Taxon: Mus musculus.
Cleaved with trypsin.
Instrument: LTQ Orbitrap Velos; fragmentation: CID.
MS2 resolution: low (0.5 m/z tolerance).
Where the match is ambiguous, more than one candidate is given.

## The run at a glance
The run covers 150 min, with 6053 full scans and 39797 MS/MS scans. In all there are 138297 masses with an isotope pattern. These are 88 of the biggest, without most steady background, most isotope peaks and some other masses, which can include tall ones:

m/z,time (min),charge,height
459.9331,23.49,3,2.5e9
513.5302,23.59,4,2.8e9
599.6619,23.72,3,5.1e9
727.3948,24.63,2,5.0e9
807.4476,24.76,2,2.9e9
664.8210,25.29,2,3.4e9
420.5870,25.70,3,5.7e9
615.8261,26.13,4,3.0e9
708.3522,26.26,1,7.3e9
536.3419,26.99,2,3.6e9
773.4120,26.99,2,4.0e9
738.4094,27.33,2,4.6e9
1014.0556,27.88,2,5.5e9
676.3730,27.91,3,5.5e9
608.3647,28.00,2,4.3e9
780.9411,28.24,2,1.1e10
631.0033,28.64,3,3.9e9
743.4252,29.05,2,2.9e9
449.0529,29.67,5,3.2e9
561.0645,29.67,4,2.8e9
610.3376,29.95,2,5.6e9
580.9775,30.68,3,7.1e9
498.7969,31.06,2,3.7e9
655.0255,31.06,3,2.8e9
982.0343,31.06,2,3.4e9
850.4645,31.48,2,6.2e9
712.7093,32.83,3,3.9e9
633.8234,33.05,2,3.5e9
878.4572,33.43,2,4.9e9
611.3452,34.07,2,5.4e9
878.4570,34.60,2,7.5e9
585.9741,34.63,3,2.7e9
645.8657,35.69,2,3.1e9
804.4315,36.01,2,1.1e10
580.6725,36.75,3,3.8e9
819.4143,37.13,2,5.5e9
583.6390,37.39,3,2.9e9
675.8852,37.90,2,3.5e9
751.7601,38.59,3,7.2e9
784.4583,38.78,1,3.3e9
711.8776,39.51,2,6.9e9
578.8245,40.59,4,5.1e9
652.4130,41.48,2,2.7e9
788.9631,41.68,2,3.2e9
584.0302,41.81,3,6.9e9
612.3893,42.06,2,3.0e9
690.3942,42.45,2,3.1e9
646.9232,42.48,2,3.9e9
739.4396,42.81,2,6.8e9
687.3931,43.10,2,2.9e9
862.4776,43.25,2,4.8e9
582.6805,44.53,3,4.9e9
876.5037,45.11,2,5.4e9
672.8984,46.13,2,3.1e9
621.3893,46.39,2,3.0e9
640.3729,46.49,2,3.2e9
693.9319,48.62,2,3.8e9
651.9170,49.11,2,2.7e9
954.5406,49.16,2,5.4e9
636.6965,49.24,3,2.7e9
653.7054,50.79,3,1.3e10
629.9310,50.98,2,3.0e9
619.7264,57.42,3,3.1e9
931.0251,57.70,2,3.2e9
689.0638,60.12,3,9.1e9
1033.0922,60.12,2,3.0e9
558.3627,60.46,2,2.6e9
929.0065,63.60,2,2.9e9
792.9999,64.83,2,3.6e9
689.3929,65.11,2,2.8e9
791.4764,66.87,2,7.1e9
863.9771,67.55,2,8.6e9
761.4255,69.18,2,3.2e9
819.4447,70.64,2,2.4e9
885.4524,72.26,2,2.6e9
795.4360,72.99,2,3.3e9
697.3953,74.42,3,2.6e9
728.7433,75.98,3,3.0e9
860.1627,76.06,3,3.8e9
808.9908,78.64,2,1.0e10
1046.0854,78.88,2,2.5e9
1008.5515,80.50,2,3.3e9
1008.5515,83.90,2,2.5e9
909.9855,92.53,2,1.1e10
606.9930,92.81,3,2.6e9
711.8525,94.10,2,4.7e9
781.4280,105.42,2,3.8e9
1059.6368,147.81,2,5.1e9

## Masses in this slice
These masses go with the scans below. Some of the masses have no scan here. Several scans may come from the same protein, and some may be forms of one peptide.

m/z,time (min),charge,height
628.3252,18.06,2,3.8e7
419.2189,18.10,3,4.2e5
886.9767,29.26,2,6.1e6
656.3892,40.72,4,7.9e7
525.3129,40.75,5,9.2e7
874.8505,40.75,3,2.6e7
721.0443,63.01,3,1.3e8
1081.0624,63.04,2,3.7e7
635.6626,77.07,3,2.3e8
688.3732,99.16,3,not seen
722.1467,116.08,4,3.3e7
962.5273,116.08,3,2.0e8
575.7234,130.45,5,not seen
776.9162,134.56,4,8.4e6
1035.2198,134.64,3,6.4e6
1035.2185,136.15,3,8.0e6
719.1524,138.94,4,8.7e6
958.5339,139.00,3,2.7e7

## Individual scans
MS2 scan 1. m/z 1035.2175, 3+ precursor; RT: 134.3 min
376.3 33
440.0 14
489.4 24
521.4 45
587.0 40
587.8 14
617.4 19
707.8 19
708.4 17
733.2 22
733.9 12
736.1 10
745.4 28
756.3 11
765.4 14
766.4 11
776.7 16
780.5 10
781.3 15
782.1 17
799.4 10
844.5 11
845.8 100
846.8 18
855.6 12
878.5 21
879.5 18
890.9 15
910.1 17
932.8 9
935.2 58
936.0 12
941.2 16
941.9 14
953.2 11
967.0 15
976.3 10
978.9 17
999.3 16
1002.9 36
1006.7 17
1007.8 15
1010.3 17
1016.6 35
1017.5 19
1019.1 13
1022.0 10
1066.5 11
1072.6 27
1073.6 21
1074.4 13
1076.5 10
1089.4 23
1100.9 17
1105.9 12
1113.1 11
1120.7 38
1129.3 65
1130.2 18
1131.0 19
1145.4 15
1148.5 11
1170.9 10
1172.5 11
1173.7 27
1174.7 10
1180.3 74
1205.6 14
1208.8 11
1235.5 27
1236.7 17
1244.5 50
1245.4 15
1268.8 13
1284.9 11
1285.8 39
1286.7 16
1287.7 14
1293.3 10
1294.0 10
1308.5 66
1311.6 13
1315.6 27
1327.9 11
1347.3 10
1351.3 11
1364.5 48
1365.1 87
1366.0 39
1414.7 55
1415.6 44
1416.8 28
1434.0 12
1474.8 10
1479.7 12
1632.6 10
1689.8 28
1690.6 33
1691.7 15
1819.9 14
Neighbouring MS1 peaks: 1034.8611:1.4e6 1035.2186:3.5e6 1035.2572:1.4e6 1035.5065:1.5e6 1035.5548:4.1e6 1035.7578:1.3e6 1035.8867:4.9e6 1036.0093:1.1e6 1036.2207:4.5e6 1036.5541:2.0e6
Proposed sequence: [TMT6plex]-HGLEVIYMIEPIDEYC[Nethylmaleimide]VQQLK[TMT6plex]
Reliability: firm, 99%
From: Heat shock protein HSP 90-alpha (Hsp90aa1, P07901)
Peaks accounted for: 376.3: y(1); 440.0: b(6)^2; 489.4: y(2); 521.4: b(7)^2; 587.0: b(8)^2; 617.4: y(3); 707.8: b(10)^2; 745.4: y(4); 756.3: b(11)^2; 765.4: b(5); 844.5: y(5); 845.8: y(11)^2; 878.5: b(6); 910.1: y(12)^2; 935.2: b(14)^2; 967.0: y(13)^2; 1016.6: b(15)^2; 1072.6: y(6); 1073.6: y(6) M+1; 1172.5: b(8); 1180.3: b(17)^2; 1244.5: b(18)^2; 1285.8: b(9); 1286.7: b(9) M+1; 1308.5: b(19)^2; 1365.1: b(20)^2; 1414.7: b(10); 1415.6: b(10) M+1; 1479.7: y(9); 1689.8: y(11); 1690.6: y(11) M+1

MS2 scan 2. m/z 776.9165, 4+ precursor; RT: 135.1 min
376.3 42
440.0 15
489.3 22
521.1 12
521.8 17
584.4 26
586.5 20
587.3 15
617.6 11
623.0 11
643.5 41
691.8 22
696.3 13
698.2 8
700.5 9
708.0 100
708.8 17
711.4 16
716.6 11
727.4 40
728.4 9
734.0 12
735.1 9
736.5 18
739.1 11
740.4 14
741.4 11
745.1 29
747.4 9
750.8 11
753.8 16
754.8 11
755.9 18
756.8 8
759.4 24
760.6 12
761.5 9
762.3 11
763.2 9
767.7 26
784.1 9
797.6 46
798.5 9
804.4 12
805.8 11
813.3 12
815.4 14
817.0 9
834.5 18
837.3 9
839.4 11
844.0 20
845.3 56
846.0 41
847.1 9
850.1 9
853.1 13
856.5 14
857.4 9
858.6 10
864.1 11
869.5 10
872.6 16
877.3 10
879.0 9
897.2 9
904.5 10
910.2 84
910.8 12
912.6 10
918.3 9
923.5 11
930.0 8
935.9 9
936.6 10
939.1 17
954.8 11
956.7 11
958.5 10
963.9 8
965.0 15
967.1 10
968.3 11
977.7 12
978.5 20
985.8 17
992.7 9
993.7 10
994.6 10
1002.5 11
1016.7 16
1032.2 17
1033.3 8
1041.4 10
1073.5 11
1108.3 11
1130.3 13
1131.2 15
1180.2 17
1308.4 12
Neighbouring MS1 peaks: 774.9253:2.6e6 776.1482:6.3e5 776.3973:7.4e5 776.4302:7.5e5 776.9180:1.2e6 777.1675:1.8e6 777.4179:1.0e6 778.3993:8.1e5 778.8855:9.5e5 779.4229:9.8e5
Proposed sequence: [TMT6plex]-HGLEVIYMIEPIDEYC[Nethylmaleimide]VQQLK[TMT6plex] as its M+1 isotope
Reliability: firm, 99%
From: Heat shock protein HSP 90-alpha (Hsp90aa1, P07901)
Peaks accounted for: 376.3: y(1); 489.3: y(2); 643.5: b(9)^2; 708.0: b(10)^2; 727.4: y(4)-H2O; 728.4: y(4)-H2O M+1; 845.3: y(11)^2; 910.2: y(12)^2; 1016.7: b(15)^2; 1032.2: y(14)^2; 1041.4: b(7); 1180.2: b(17)^2; 1308.4: b(19)^2

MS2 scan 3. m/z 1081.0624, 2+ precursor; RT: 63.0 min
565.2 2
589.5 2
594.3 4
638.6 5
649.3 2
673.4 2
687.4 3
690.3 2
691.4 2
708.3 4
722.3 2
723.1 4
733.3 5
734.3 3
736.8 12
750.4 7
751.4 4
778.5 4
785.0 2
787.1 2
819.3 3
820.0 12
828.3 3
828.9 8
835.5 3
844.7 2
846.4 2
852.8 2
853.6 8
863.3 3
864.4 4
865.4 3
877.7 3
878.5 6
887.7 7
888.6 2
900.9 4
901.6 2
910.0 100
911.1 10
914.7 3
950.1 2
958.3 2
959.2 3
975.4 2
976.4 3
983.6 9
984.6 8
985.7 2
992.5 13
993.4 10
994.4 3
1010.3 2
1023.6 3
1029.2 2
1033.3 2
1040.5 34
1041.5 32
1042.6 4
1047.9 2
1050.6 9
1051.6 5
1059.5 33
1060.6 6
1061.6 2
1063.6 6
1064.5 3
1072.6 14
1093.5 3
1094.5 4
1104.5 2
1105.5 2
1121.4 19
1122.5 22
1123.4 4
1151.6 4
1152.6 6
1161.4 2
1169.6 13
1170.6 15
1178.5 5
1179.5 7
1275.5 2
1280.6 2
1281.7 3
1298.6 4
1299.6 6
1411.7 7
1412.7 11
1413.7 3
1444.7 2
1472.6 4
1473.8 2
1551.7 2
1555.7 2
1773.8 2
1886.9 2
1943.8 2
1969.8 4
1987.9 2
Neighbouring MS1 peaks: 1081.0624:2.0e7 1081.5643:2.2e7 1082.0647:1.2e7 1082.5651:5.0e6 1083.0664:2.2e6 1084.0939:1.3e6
Proposed sequence: C[Nethylmaleimide]DLHRLEEGPPVTTVLTR
Reliability: firm, 99%
From: Pyruvate dehydrogenase E1 component subunit alpha, somatic form, mitochondrial (Pdha1, P35486)
Peaks accounted for: 594.3: b(4); 690.3: y(6); 733.3: b(5)-NH3; 734.3: b(5)-NH3 M+1; 736.8: b(12)^2; 750.4: b(5); 751.4: b(5) M+1; 835.5: a(6); 846.4: b(6)-NH3; 863.3: b(6); 910.0: y(16)^2; 975.4: b(7)-NH3; 983.6: y(9); 992.5: b(7); 993.4: b(7) M+1; 1023.6: y(10)-NH3; 1040.5: y(10); 1093.5: a(8); 1104.5: b(8)-NH3; 1105.5: b(8)-NH3 M+1; 1121.4: b(8); 1151.6: y(11)-H2O; 1152.6: y(11)-NH3; 1161.4: b(9)-NH3; 1169.6: y(11); 1178.5: b(9); 1275.5: b(10); 1280.6: y(12)-H2O; 1281.7: y(12)-NH3; 1298.6: y(12); 1411.7: y(13); 1555.7: b(13)-NH3; 1969.8: b(17)-NH3

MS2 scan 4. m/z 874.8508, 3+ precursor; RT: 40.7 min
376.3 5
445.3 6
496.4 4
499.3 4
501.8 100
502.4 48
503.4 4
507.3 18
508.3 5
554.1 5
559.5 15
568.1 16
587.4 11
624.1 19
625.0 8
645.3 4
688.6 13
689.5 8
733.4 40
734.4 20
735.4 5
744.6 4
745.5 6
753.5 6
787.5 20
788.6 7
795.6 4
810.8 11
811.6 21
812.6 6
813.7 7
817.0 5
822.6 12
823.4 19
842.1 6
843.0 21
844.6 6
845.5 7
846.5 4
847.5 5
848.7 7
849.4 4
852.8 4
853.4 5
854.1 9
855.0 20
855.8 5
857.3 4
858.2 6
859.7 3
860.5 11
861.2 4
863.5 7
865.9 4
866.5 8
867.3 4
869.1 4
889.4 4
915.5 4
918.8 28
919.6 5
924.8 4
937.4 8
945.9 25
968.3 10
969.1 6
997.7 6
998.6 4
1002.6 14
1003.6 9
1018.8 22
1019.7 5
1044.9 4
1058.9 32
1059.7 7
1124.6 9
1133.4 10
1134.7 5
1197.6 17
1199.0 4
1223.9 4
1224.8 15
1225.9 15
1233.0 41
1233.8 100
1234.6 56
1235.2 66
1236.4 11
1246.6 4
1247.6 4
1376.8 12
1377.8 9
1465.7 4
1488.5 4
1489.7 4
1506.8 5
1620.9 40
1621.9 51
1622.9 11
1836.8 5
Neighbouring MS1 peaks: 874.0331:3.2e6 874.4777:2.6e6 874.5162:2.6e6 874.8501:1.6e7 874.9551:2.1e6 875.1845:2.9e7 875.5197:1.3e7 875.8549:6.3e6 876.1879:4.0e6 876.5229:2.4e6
Proposed sequence: [TMT6plex]-K[TMT6plex]TVPLHLEEDIRPEMK[TMT6plex]
Reliability: firm, 99%
From: Acyl-CoA desaturase 1 (Scd1, P13516)
Peaks accounted for: 376.3: y(1); 445.3: y(5)^2; 499.3: b(5)^2; 501.8: y(6)^2; 507.3: y(2); 508.3: y(2) M+1; 559.5: a(1) or y(7)^2; 568.1: b(6)^2; 587.4: b(1); 624.1: y(8)^2; 688.6: b(2) or y(9)^2; 733.4: y(4); 734.4: y(4) M+1; 753.5: b(9)^2; 787.5: b(3); 788.6: b(3) M+1; 810.8: b(10)^2; 813.7: y(11)^2; 866.5: b(4)-H2O; 889.4: y(5); 918.8: y(13)^2; 945.9: b(12)^2; 968.3: y(14)^2; 997.7: b(5); 998.6: b(5) M+1; 1002.6: y(6); 1003.6: y(6) M+1; 1018.8: y(15)^2; 1058.9: b(14)^2; 1124.6: b(15)^2; 1134.7: b(6); 1246.6: y(8); 1376.8: b(8); 1377.8: b(8) M+1; 1620.9: b(10)

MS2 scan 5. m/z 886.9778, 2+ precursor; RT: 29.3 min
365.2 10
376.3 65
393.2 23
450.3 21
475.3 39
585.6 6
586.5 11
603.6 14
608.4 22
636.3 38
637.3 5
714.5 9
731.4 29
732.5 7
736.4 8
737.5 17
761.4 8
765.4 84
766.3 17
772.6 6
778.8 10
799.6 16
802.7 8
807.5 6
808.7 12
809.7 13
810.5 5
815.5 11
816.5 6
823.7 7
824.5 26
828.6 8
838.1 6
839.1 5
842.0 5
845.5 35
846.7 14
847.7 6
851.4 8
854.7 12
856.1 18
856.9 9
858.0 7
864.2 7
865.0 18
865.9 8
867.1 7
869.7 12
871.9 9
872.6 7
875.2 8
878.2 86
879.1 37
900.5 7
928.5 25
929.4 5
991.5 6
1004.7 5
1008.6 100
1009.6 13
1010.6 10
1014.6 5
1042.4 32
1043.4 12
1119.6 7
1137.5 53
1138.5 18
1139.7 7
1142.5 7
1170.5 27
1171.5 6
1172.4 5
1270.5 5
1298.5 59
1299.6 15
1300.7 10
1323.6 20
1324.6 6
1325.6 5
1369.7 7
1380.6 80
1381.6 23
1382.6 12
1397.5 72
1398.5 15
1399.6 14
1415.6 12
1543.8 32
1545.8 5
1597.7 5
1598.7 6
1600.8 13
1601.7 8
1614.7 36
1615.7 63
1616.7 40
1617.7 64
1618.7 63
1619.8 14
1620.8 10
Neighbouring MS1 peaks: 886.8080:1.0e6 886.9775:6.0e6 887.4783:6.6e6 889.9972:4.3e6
Proposed sequence: [TMT6plex]-YGWEYNQQVK[TMT6plex]
Reliability: firm, 99%
From: Thioredoxin reductase 3 (Txnrd3, Q99MD6)
Peaks accounted for: 365.2: a(1); 376.3: y(1); 393.2: b(1); 450.3: b(2); 475.3: y(2); 608.4: a(3); 636.3: b(3); 637.3: b(3) M+1; 714.5: y(4)-NH3; 731.4: y(4); 732.5: y(4) M+1; 765.4: b(4); 766.3: b(4) M+1; 845.5: y(5); 878.2: parent-H2O^2; 900.5: a(5); 928.5: b(5); 929.4: b(5) M+1; 991.5: y(6)-NH3; 1008.6: y(6); 1009.6: y(6) M+1; 1042.4: b(6); 1043.4: b(6) M+1; 1119.6: y(7)-H2O; 1137.5: y(7); 1138.5: y(7) M+1; 1142.5: a(7); 1170.5: b(7); 1171.5: b(7) M+1; 1270.5: a(8); 1298.5: b(8); 1299.6: b(8) M+1; 1323.6: y(8); 1324.6: y(8) M+1; 1369.7: a(9); 1380.6: y(9); 1381.6: y(9) M+1; 1397.5: b(9); 1398.5: b(9) M+1

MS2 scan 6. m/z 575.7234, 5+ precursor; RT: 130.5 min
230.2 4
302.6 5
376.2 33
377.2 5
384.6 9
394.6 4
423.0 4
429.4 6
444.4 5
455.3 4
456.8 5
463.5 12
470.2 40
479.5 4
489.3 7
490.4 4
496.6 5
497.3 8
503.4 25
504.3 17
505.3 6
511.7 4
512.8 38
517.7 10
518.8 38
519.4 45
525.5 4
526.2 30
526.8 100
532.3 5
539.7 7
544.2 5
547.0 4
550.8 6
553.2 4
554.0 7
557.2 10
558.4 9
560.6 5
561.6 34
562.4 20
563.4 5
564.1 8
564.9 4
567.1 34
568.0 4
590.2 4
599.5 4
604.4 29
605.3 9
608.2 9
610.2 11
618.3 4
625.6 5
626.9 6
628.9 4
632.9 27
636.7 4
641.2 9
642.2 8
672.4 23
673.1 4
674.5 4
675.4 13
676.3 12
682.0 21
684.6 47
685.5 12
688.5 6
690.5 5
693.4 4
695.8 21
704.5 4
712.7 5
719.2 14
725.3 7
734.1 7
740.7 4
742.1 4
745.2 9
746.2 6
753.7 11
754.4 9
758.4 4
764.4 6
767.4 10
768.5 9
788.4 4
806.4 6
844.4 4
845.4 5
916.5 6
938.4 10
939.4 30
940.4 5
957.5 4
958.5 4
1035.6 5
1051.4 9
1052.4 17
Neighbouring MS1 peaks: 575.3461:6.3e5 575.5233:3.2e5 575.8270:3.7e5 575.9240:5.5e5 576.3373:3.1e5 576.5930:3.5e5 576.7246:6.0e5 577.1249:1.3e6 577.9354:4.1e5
Proposed sequence: [TMT6plex]-NFYGGNGIVGAQVPLGAGIALAC[Nethylmaleimide]K[TMT6plex] as its M+1 isotope
Reliability: good, 90%
From: Pyruvate dehydrogenase E1 component subunit alpha, somatic form, mitochondrial (Pdha1, P35486)
Peaks accounted for: 376.2: y(1); 377.2: y(1) M+1; 526.8: b(8)^2; 604.4: y(2); 605.3: y(2) M+1; 675.4: y(3); 684.6: y(11)^2; 753.7: b(13)^2; 788.4: y(4); 939.4: b(7); 940.4: b(7) M+1; 1052.4: b(8)

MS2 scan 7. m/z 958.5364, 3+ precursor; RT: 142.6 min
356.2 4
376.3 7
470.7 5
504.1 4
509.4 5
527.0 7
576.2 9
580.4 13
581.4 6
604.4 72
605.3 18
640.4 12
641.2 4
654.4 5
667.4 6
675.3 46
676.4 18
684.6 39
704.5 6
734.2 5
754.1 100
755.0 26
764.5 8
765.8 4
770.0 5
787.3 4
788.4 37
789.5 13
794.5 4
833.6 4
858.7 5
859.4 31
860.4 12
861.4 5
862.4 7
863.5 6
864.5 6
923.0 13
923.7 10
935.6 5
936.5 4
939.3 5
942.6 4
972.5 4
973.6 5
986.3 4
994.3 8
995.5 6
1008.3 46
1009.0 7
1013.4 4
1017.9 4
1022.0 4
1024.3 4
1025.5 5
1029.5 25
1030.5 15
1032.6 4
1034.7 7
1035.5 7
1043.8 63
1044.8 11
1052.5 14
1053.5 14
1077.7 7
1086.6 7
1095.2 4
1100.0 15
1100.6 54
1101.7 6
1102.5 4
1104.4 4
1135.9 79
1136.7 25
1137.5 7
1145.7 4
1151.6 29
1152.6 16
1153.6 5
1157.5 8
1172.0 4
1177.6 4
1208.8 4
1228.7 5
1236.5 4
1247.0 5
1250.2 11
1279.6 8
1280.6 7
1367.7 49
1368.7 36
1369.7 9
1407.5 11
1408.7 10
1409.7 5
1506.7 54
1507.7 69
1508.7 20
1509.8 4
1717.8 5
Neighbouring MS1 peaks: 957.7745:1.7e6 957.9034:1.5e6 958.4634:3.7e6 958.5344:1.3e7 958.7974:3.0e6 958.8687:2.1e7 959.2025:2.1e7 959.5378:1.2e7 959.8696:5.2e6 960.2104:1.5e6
Proposed sequence: [TMT6plex]-NFYGGNGIVGAQVPLGAGIALAC[Nethylmaleimide]K[TMT6plex]
Reliability: firm, 99%
From: Pyruvate dehydrogenase E1 component subunit alpha, somatic form, mitochondrial (Pdha1, P35486)
Peaks accounted for: 376.3: y(1); 576.2: b(9)^2; 604.4: y(2); 605.3: y(2) M+1; 640.4: b(11)^2; 654.4: b(3); 675.3: y(3); 676.4: y(3) M+1; 684.6: y(11)^2; 704.5: b(12)^2; 734.2: y(12)^2; 754.1: b(13)^2; 788.4: y(4); 789.5: y(4) M+1; 833.6: y(14)^2; 859.4: y(5); 860.4: y(5) M+1; 864.5: b(6)-H2O; 923.0: b(17)^2; 939.3: b(7); 972.5: y(6); 1008.3: b(19)^2; 1029.5: y(7); 1030.5: y(7) M+1; 1043.8: b(20)^2; 1052.5: b(8); 1100.0: b(21)^2; 1100.6: y(8); 1101.7: y(8) M+1; 1135.9: b(22)^2; 1151.6: b(9); 1152.6: b(9) M+1; 1157.5: y(9); 1279.6: b(11); 1280.6: b(11) M+1; 1367.7: y(11); 1368.7: y(11) M+1; 1407.5: b(12); 1408.7: b(12) M+1; 1506.7: b(13)

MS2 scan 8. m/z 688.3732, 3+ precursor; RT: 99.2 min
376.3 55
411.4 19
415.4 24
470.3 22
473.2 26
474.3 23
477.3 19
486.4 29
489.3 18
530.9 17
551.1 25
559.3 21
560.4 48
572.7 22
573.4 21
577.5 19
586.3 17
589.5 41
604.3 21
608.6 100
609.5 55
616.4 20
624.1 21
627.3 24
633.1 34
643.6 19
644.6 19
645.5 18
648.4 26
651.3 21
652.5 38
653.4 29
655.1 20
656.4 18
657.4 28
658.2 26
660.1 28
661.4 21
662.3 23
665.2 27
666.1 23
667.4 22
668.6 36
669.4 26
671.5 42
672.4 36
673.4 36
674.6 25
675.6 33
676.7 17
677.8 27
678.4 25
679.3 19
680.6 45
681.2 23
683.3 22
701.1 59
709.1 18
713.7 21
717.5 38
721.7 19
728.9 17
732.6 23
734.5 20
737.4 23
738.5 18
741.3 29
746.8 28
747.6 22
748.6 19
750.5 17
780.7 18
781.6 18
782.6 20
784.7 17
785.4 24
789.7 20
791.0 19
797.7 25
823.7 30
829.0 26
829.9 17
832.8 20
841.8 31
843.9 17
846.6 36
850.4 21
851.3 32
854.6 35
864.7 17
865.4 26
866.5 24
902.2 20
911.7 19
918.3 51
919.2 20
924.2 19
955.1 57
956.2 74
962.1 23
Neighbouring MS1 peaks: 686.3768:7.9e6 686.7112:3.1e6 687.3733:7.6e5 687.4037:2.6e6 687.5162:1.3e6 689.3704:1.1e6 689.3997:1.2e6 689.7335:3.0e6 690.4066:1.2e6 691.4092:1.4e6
Proposed sequence: unknown

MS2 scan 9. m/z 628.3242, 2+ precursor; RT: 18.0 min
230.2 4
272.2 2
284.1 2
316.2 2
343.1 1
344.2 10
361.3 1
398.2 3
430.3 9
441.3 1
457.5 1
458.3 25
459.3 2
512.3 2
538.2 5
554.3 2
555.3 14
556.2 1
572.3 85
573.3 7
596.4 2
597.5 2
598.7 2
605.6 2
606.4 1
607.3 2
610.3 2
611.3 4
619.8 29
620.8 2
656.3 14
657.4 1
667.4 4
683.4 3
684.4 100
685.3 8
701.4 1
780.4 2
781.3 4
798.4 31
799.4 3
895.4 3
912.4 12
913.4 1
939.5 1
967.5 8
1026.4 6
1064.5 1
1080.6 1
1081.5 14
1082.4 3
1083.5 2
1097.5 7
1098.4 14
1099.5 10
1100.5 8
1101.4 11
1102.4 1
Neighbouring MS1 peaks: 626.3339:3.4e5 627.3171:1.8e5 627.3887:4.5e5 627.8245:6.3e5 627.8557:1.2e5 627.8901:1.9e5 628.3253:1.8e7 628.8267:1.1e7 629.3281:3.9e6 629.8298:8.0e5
Proposed sequence: [TMT6plex]-NNPEPWNR
Reliability: firm, 99%
From: NADH dehydrogenase [ubiquinone] 1 alpha subcomplex subunit 4-like 2 (Ndufa4l2, Q4FZG9)
Peaks accounted for: 316.2: a(1); 344.2: b(1); 430.3: a(2); 458.3: b(2); 459.3: b(2) M+1; 538.2: b(3)-NH3; 555.3: b(3); 556.2: b(3) M+1; 572.3: y(4); 573.3: y(4) M+1; 656.3: a(4); 667.4: b(4)-NH3; 683.4: y(5)-H2O; 684.4: b(4); 685.3: b(4) M+1; 798.4: y(6); 799.4: y(6) M+1; 895.4: y(7)-NH3; 912.4: y(7); 913.4: y(7) M+1; 967.5: b(6); 1081.5: b(7); 1082.4: b(7) M+1

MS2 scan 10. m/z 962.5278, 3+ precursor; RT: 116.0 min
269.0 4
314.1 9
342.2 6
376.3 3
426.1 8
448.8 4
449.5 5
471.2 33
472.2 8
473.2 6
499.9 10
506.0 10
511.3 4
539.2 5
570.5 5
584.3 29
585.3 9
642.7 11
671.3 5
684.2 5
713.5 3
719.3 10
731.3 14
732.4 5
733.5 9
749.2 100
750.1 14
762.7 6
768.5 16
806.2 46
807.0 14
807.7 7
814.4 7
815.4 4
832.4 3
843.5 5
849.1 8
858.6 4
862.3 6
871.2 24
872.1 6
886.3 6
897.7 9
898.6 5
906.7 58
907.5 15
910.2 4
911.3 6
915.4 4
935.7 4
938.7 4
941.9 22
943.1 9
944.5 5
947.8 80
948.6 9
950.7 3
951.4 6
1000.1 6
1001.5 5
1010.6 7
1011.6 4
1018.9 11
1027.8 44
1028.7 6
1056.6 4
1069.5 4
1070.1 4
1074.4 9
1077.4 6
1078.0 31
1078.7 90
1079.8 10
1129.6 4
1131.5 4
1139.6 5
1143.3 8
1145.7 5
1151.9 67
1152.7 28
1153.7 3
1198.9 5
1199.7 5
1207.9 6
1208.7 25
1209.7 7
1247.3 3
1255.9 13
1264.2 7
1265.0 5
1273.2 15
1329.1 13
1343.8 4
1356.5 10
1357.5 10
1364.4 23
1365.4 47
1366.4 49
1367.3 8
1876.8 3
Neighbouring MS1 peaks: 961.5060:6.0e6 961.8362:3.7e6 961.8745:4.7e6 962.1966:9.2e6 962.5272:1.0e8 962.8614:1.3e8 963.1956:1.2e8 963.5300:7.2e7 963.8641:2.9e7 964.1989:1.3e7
Proposed sequence: C[Nethylmaleimide]LELFTELAEDK[TMT6plex]ENYK[TMT6plex]K[TMT6plex]
Reliability: firm, 99%
From: Heat shock protein HSP 90-alpha (Hsp90aa1, P07901)
Peaks accounted for: 314.1: a(2); 342.2: b(2); 376.3: y(1); 448.8: y(3)^2; 471.2: b(3); 472.2: b(3) M+1; 506.0: y(4)^2; 570.5: y(5)^2; 584.3: b(4); 585.3: b(4) M+1; 642.7: y(10)^3; 719.3: y(12)^3; 731.3: b(5); 732.4: b(5) M+1; 733.5: y(2); 749.2: y(6)^2; 768.5: y(13)^3; 806.2: y(14)^3; 814.4: b(6)-H2O; 815.4: b(6)-H2O M+1; 832.4: b(6); 871.2: y(8)^2; 897.7: y(9)-H2O^2; 906.7: y(9)^2; 938.7: b(13)^2; 1010.6: y(4); 1011.6: y(4) M+1; 1027.8: y(11)^2; 1056.6: b(8)-H2O; 1074.4: b(8); 1078.0: y(12)^2; 1139.6: y(5); 1145.7: b(9); 1151.9: y(13)^2; 1208.7: y(14)^2; 1255.9: b(16)^2; 1273.2: y(15)^2; 1329.1: y(16)^2

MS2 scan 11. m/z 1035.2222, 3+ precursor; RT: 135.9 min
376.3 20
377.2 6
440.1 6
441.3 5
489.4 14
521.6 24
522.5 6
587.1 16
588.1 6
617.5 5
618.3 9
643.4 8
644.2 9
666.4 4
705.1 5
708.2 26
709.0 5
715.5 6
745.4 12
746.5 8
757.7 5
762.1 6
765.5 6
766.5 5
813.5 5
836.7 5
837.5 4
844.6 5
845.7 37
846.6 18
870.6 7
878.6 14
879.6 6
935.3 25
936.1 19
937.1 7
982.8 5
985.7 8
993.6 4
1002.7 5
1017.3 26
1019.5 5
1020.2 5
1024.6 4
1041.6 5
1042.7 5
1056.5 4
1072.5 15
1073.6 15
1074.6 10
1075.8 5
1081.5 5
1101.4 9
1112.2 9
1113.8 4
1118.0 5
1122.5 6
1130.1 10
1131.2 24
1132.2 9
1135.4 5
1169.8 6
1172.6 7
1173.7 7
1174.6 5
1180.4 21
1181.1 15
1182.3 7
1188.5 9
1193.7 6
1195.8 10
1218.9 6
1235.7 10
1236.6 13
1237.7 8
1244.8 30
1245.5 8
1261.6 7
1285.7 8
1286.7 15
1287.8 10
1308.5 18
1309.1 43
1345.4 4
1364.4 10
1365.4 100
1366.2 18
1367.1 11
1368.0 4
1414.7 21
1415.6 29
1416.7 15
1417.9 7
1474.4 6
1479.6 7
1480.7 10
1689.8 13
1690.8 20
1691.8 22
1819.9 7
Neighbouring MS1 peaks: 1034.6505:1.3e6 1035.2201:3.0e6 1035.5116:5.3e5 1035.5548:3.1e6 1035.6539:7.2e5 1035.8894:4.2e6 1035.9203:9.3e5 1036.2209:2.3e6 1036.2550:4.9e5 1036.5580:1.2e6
The same precursor as scan 1, but 2 min later. Recurring here: that scan's y(2), y(3), y(4), y(5), y(6), y(9), y(11) and y(11)^2.
Proposed sequence: [TMT6plex]-HGLEVIYMIEPIDEYC[Nethylmaleimide]VQQLK[TMT6plex]
Reliability: firm, 99%
From: Heat shock protein HSP 90-alpha (Hsp90aa1, P07901)
Peaks accounted for: 376.3: y(1); 377.2: y(1) M+1; 489.4: y(2); 521.6: b(7)^2; 587.1: b(8)^2; 617.5: y(3); 618.3: y(7)^2; 643.4: b(9)^2; 666.4: b(4); 708.2: b(10)^2; 745.4: y(4); 746.5: y(4) M+1; 765.5: b(5); 844.6: y(5); 845.7: y(11)^2; 870.6: b(13)^2; 878.6: b(6); 879.6: b(6) M+1; 935.3: b(14)^2; 1041.6: b(7); 1072.5: y(6); 1113.8: y(15)^2; 1172.6: b(8); 1180.4: b(17)^2; 1235.7: y(7); 1285.7: b(9); 1308.5: b(19)^2; 1364.4: b(20)^2 or y(8); 1414.7: b(10); 1479.6: y(9); 1689.8: y(11)

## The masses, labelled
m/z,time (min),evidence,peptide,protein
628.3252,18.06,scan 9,[TMT6plex]-NNPEPWNR,Ndufa4l2
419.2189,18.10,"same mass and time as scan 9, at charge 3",[TMT6plex]-NNPEPWNR,Ndufa4l2
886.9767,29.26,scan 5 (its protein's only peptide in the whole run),[TMT6plex]-YGWEYNQQVK[TMT6plex],Txnrd3 (rests on one peptide)
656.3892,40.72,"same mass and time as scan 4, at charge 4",[TMT6plex]-K[TMT6plex]TVPLHLEEDIRPEMK[TMT6plex],Scd1
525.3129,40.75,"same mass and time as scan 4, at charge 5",[TMT6plex]-K[TMT6plex]TVPLHLEEDIRPEMK[TMT6plex],Scd1
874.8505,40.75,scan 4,[TMT6plex]-K[TMT6plex]TVPLHLEEDIRPEMK[TMT6plex],Scd1
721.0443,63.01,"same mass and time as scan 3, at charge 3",C[Nethylmaleimide]DLHRLEEGPPVTTVLTR,Pdha1
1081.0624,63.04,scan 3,C[Nethylmaleimide]DLHRLEEGPPVTTVLTR,Pdha1
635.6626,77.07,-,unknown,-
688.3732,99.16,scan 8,unknown,-
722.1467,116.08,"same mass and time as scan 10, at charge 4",C[Nethylmaleimide]LELFTELAEDK[TMT6plex]ENYK[TMT6plex]K[TMT6plex],Hsp90aa1
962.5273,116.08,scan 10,C[Nethylmaleimide]LELFTELAEDK[TMT6plex]ENYK[TMT6plex]K[TMT6plex],Hsp90aa1
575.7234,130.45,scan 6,[TMT6plex]-NFYGGNGIVGAQVPLGAGIALAC[Nethylmaleimide]K[TMT6plex] as its M+1 isotope,Pdha1
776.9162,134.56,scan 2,[TMT6plex]-HGLEVIYMIEPIDEYC[Nethylmaleimide]VQQLK[TMT6plex] as its M+1 isotope,Hsp90aa1
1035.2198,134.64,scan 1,[TMT6plex]-HGLEVIYMIEPIDEYC[Nethylmaleimide]VQQLK[TMT6plex],Hsp90aa1
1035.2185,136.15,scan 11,[TMT6plex]-HGLEVIYMIEPIDEYC[Nethylmaleimide]VQQLK[TMT6plex],Hsp90aa1
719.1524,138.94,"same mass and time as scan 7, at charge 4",[TMT6plex]-NFYGGNGIVGAQVPLGAGIALAC[Nethylmaleimide]K[TMT6plex],Pdha1
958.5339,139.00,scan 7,[TMT6plex]-NFYGGNGIVGAQVPLGAGIALAC[Nethylmaleimide]K[TMT6plex],Pdha1

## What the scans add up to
- Scans 1, 2, 10 and 11: 2 peptides of Heat shock protein HSP 90-alpha (Hsp90aa1, P07901). These scans cover residues 421-437 and 515-535 of its 733 residues.
- Scans 3, 6 and 7: 2 peptides of Pyruvate dehydrogenase E1 component subunit alpha, somatic form, mitochondrial (Pdha1, P35486). These scans cover residues 41-58 and 159-182 of its 390 residues.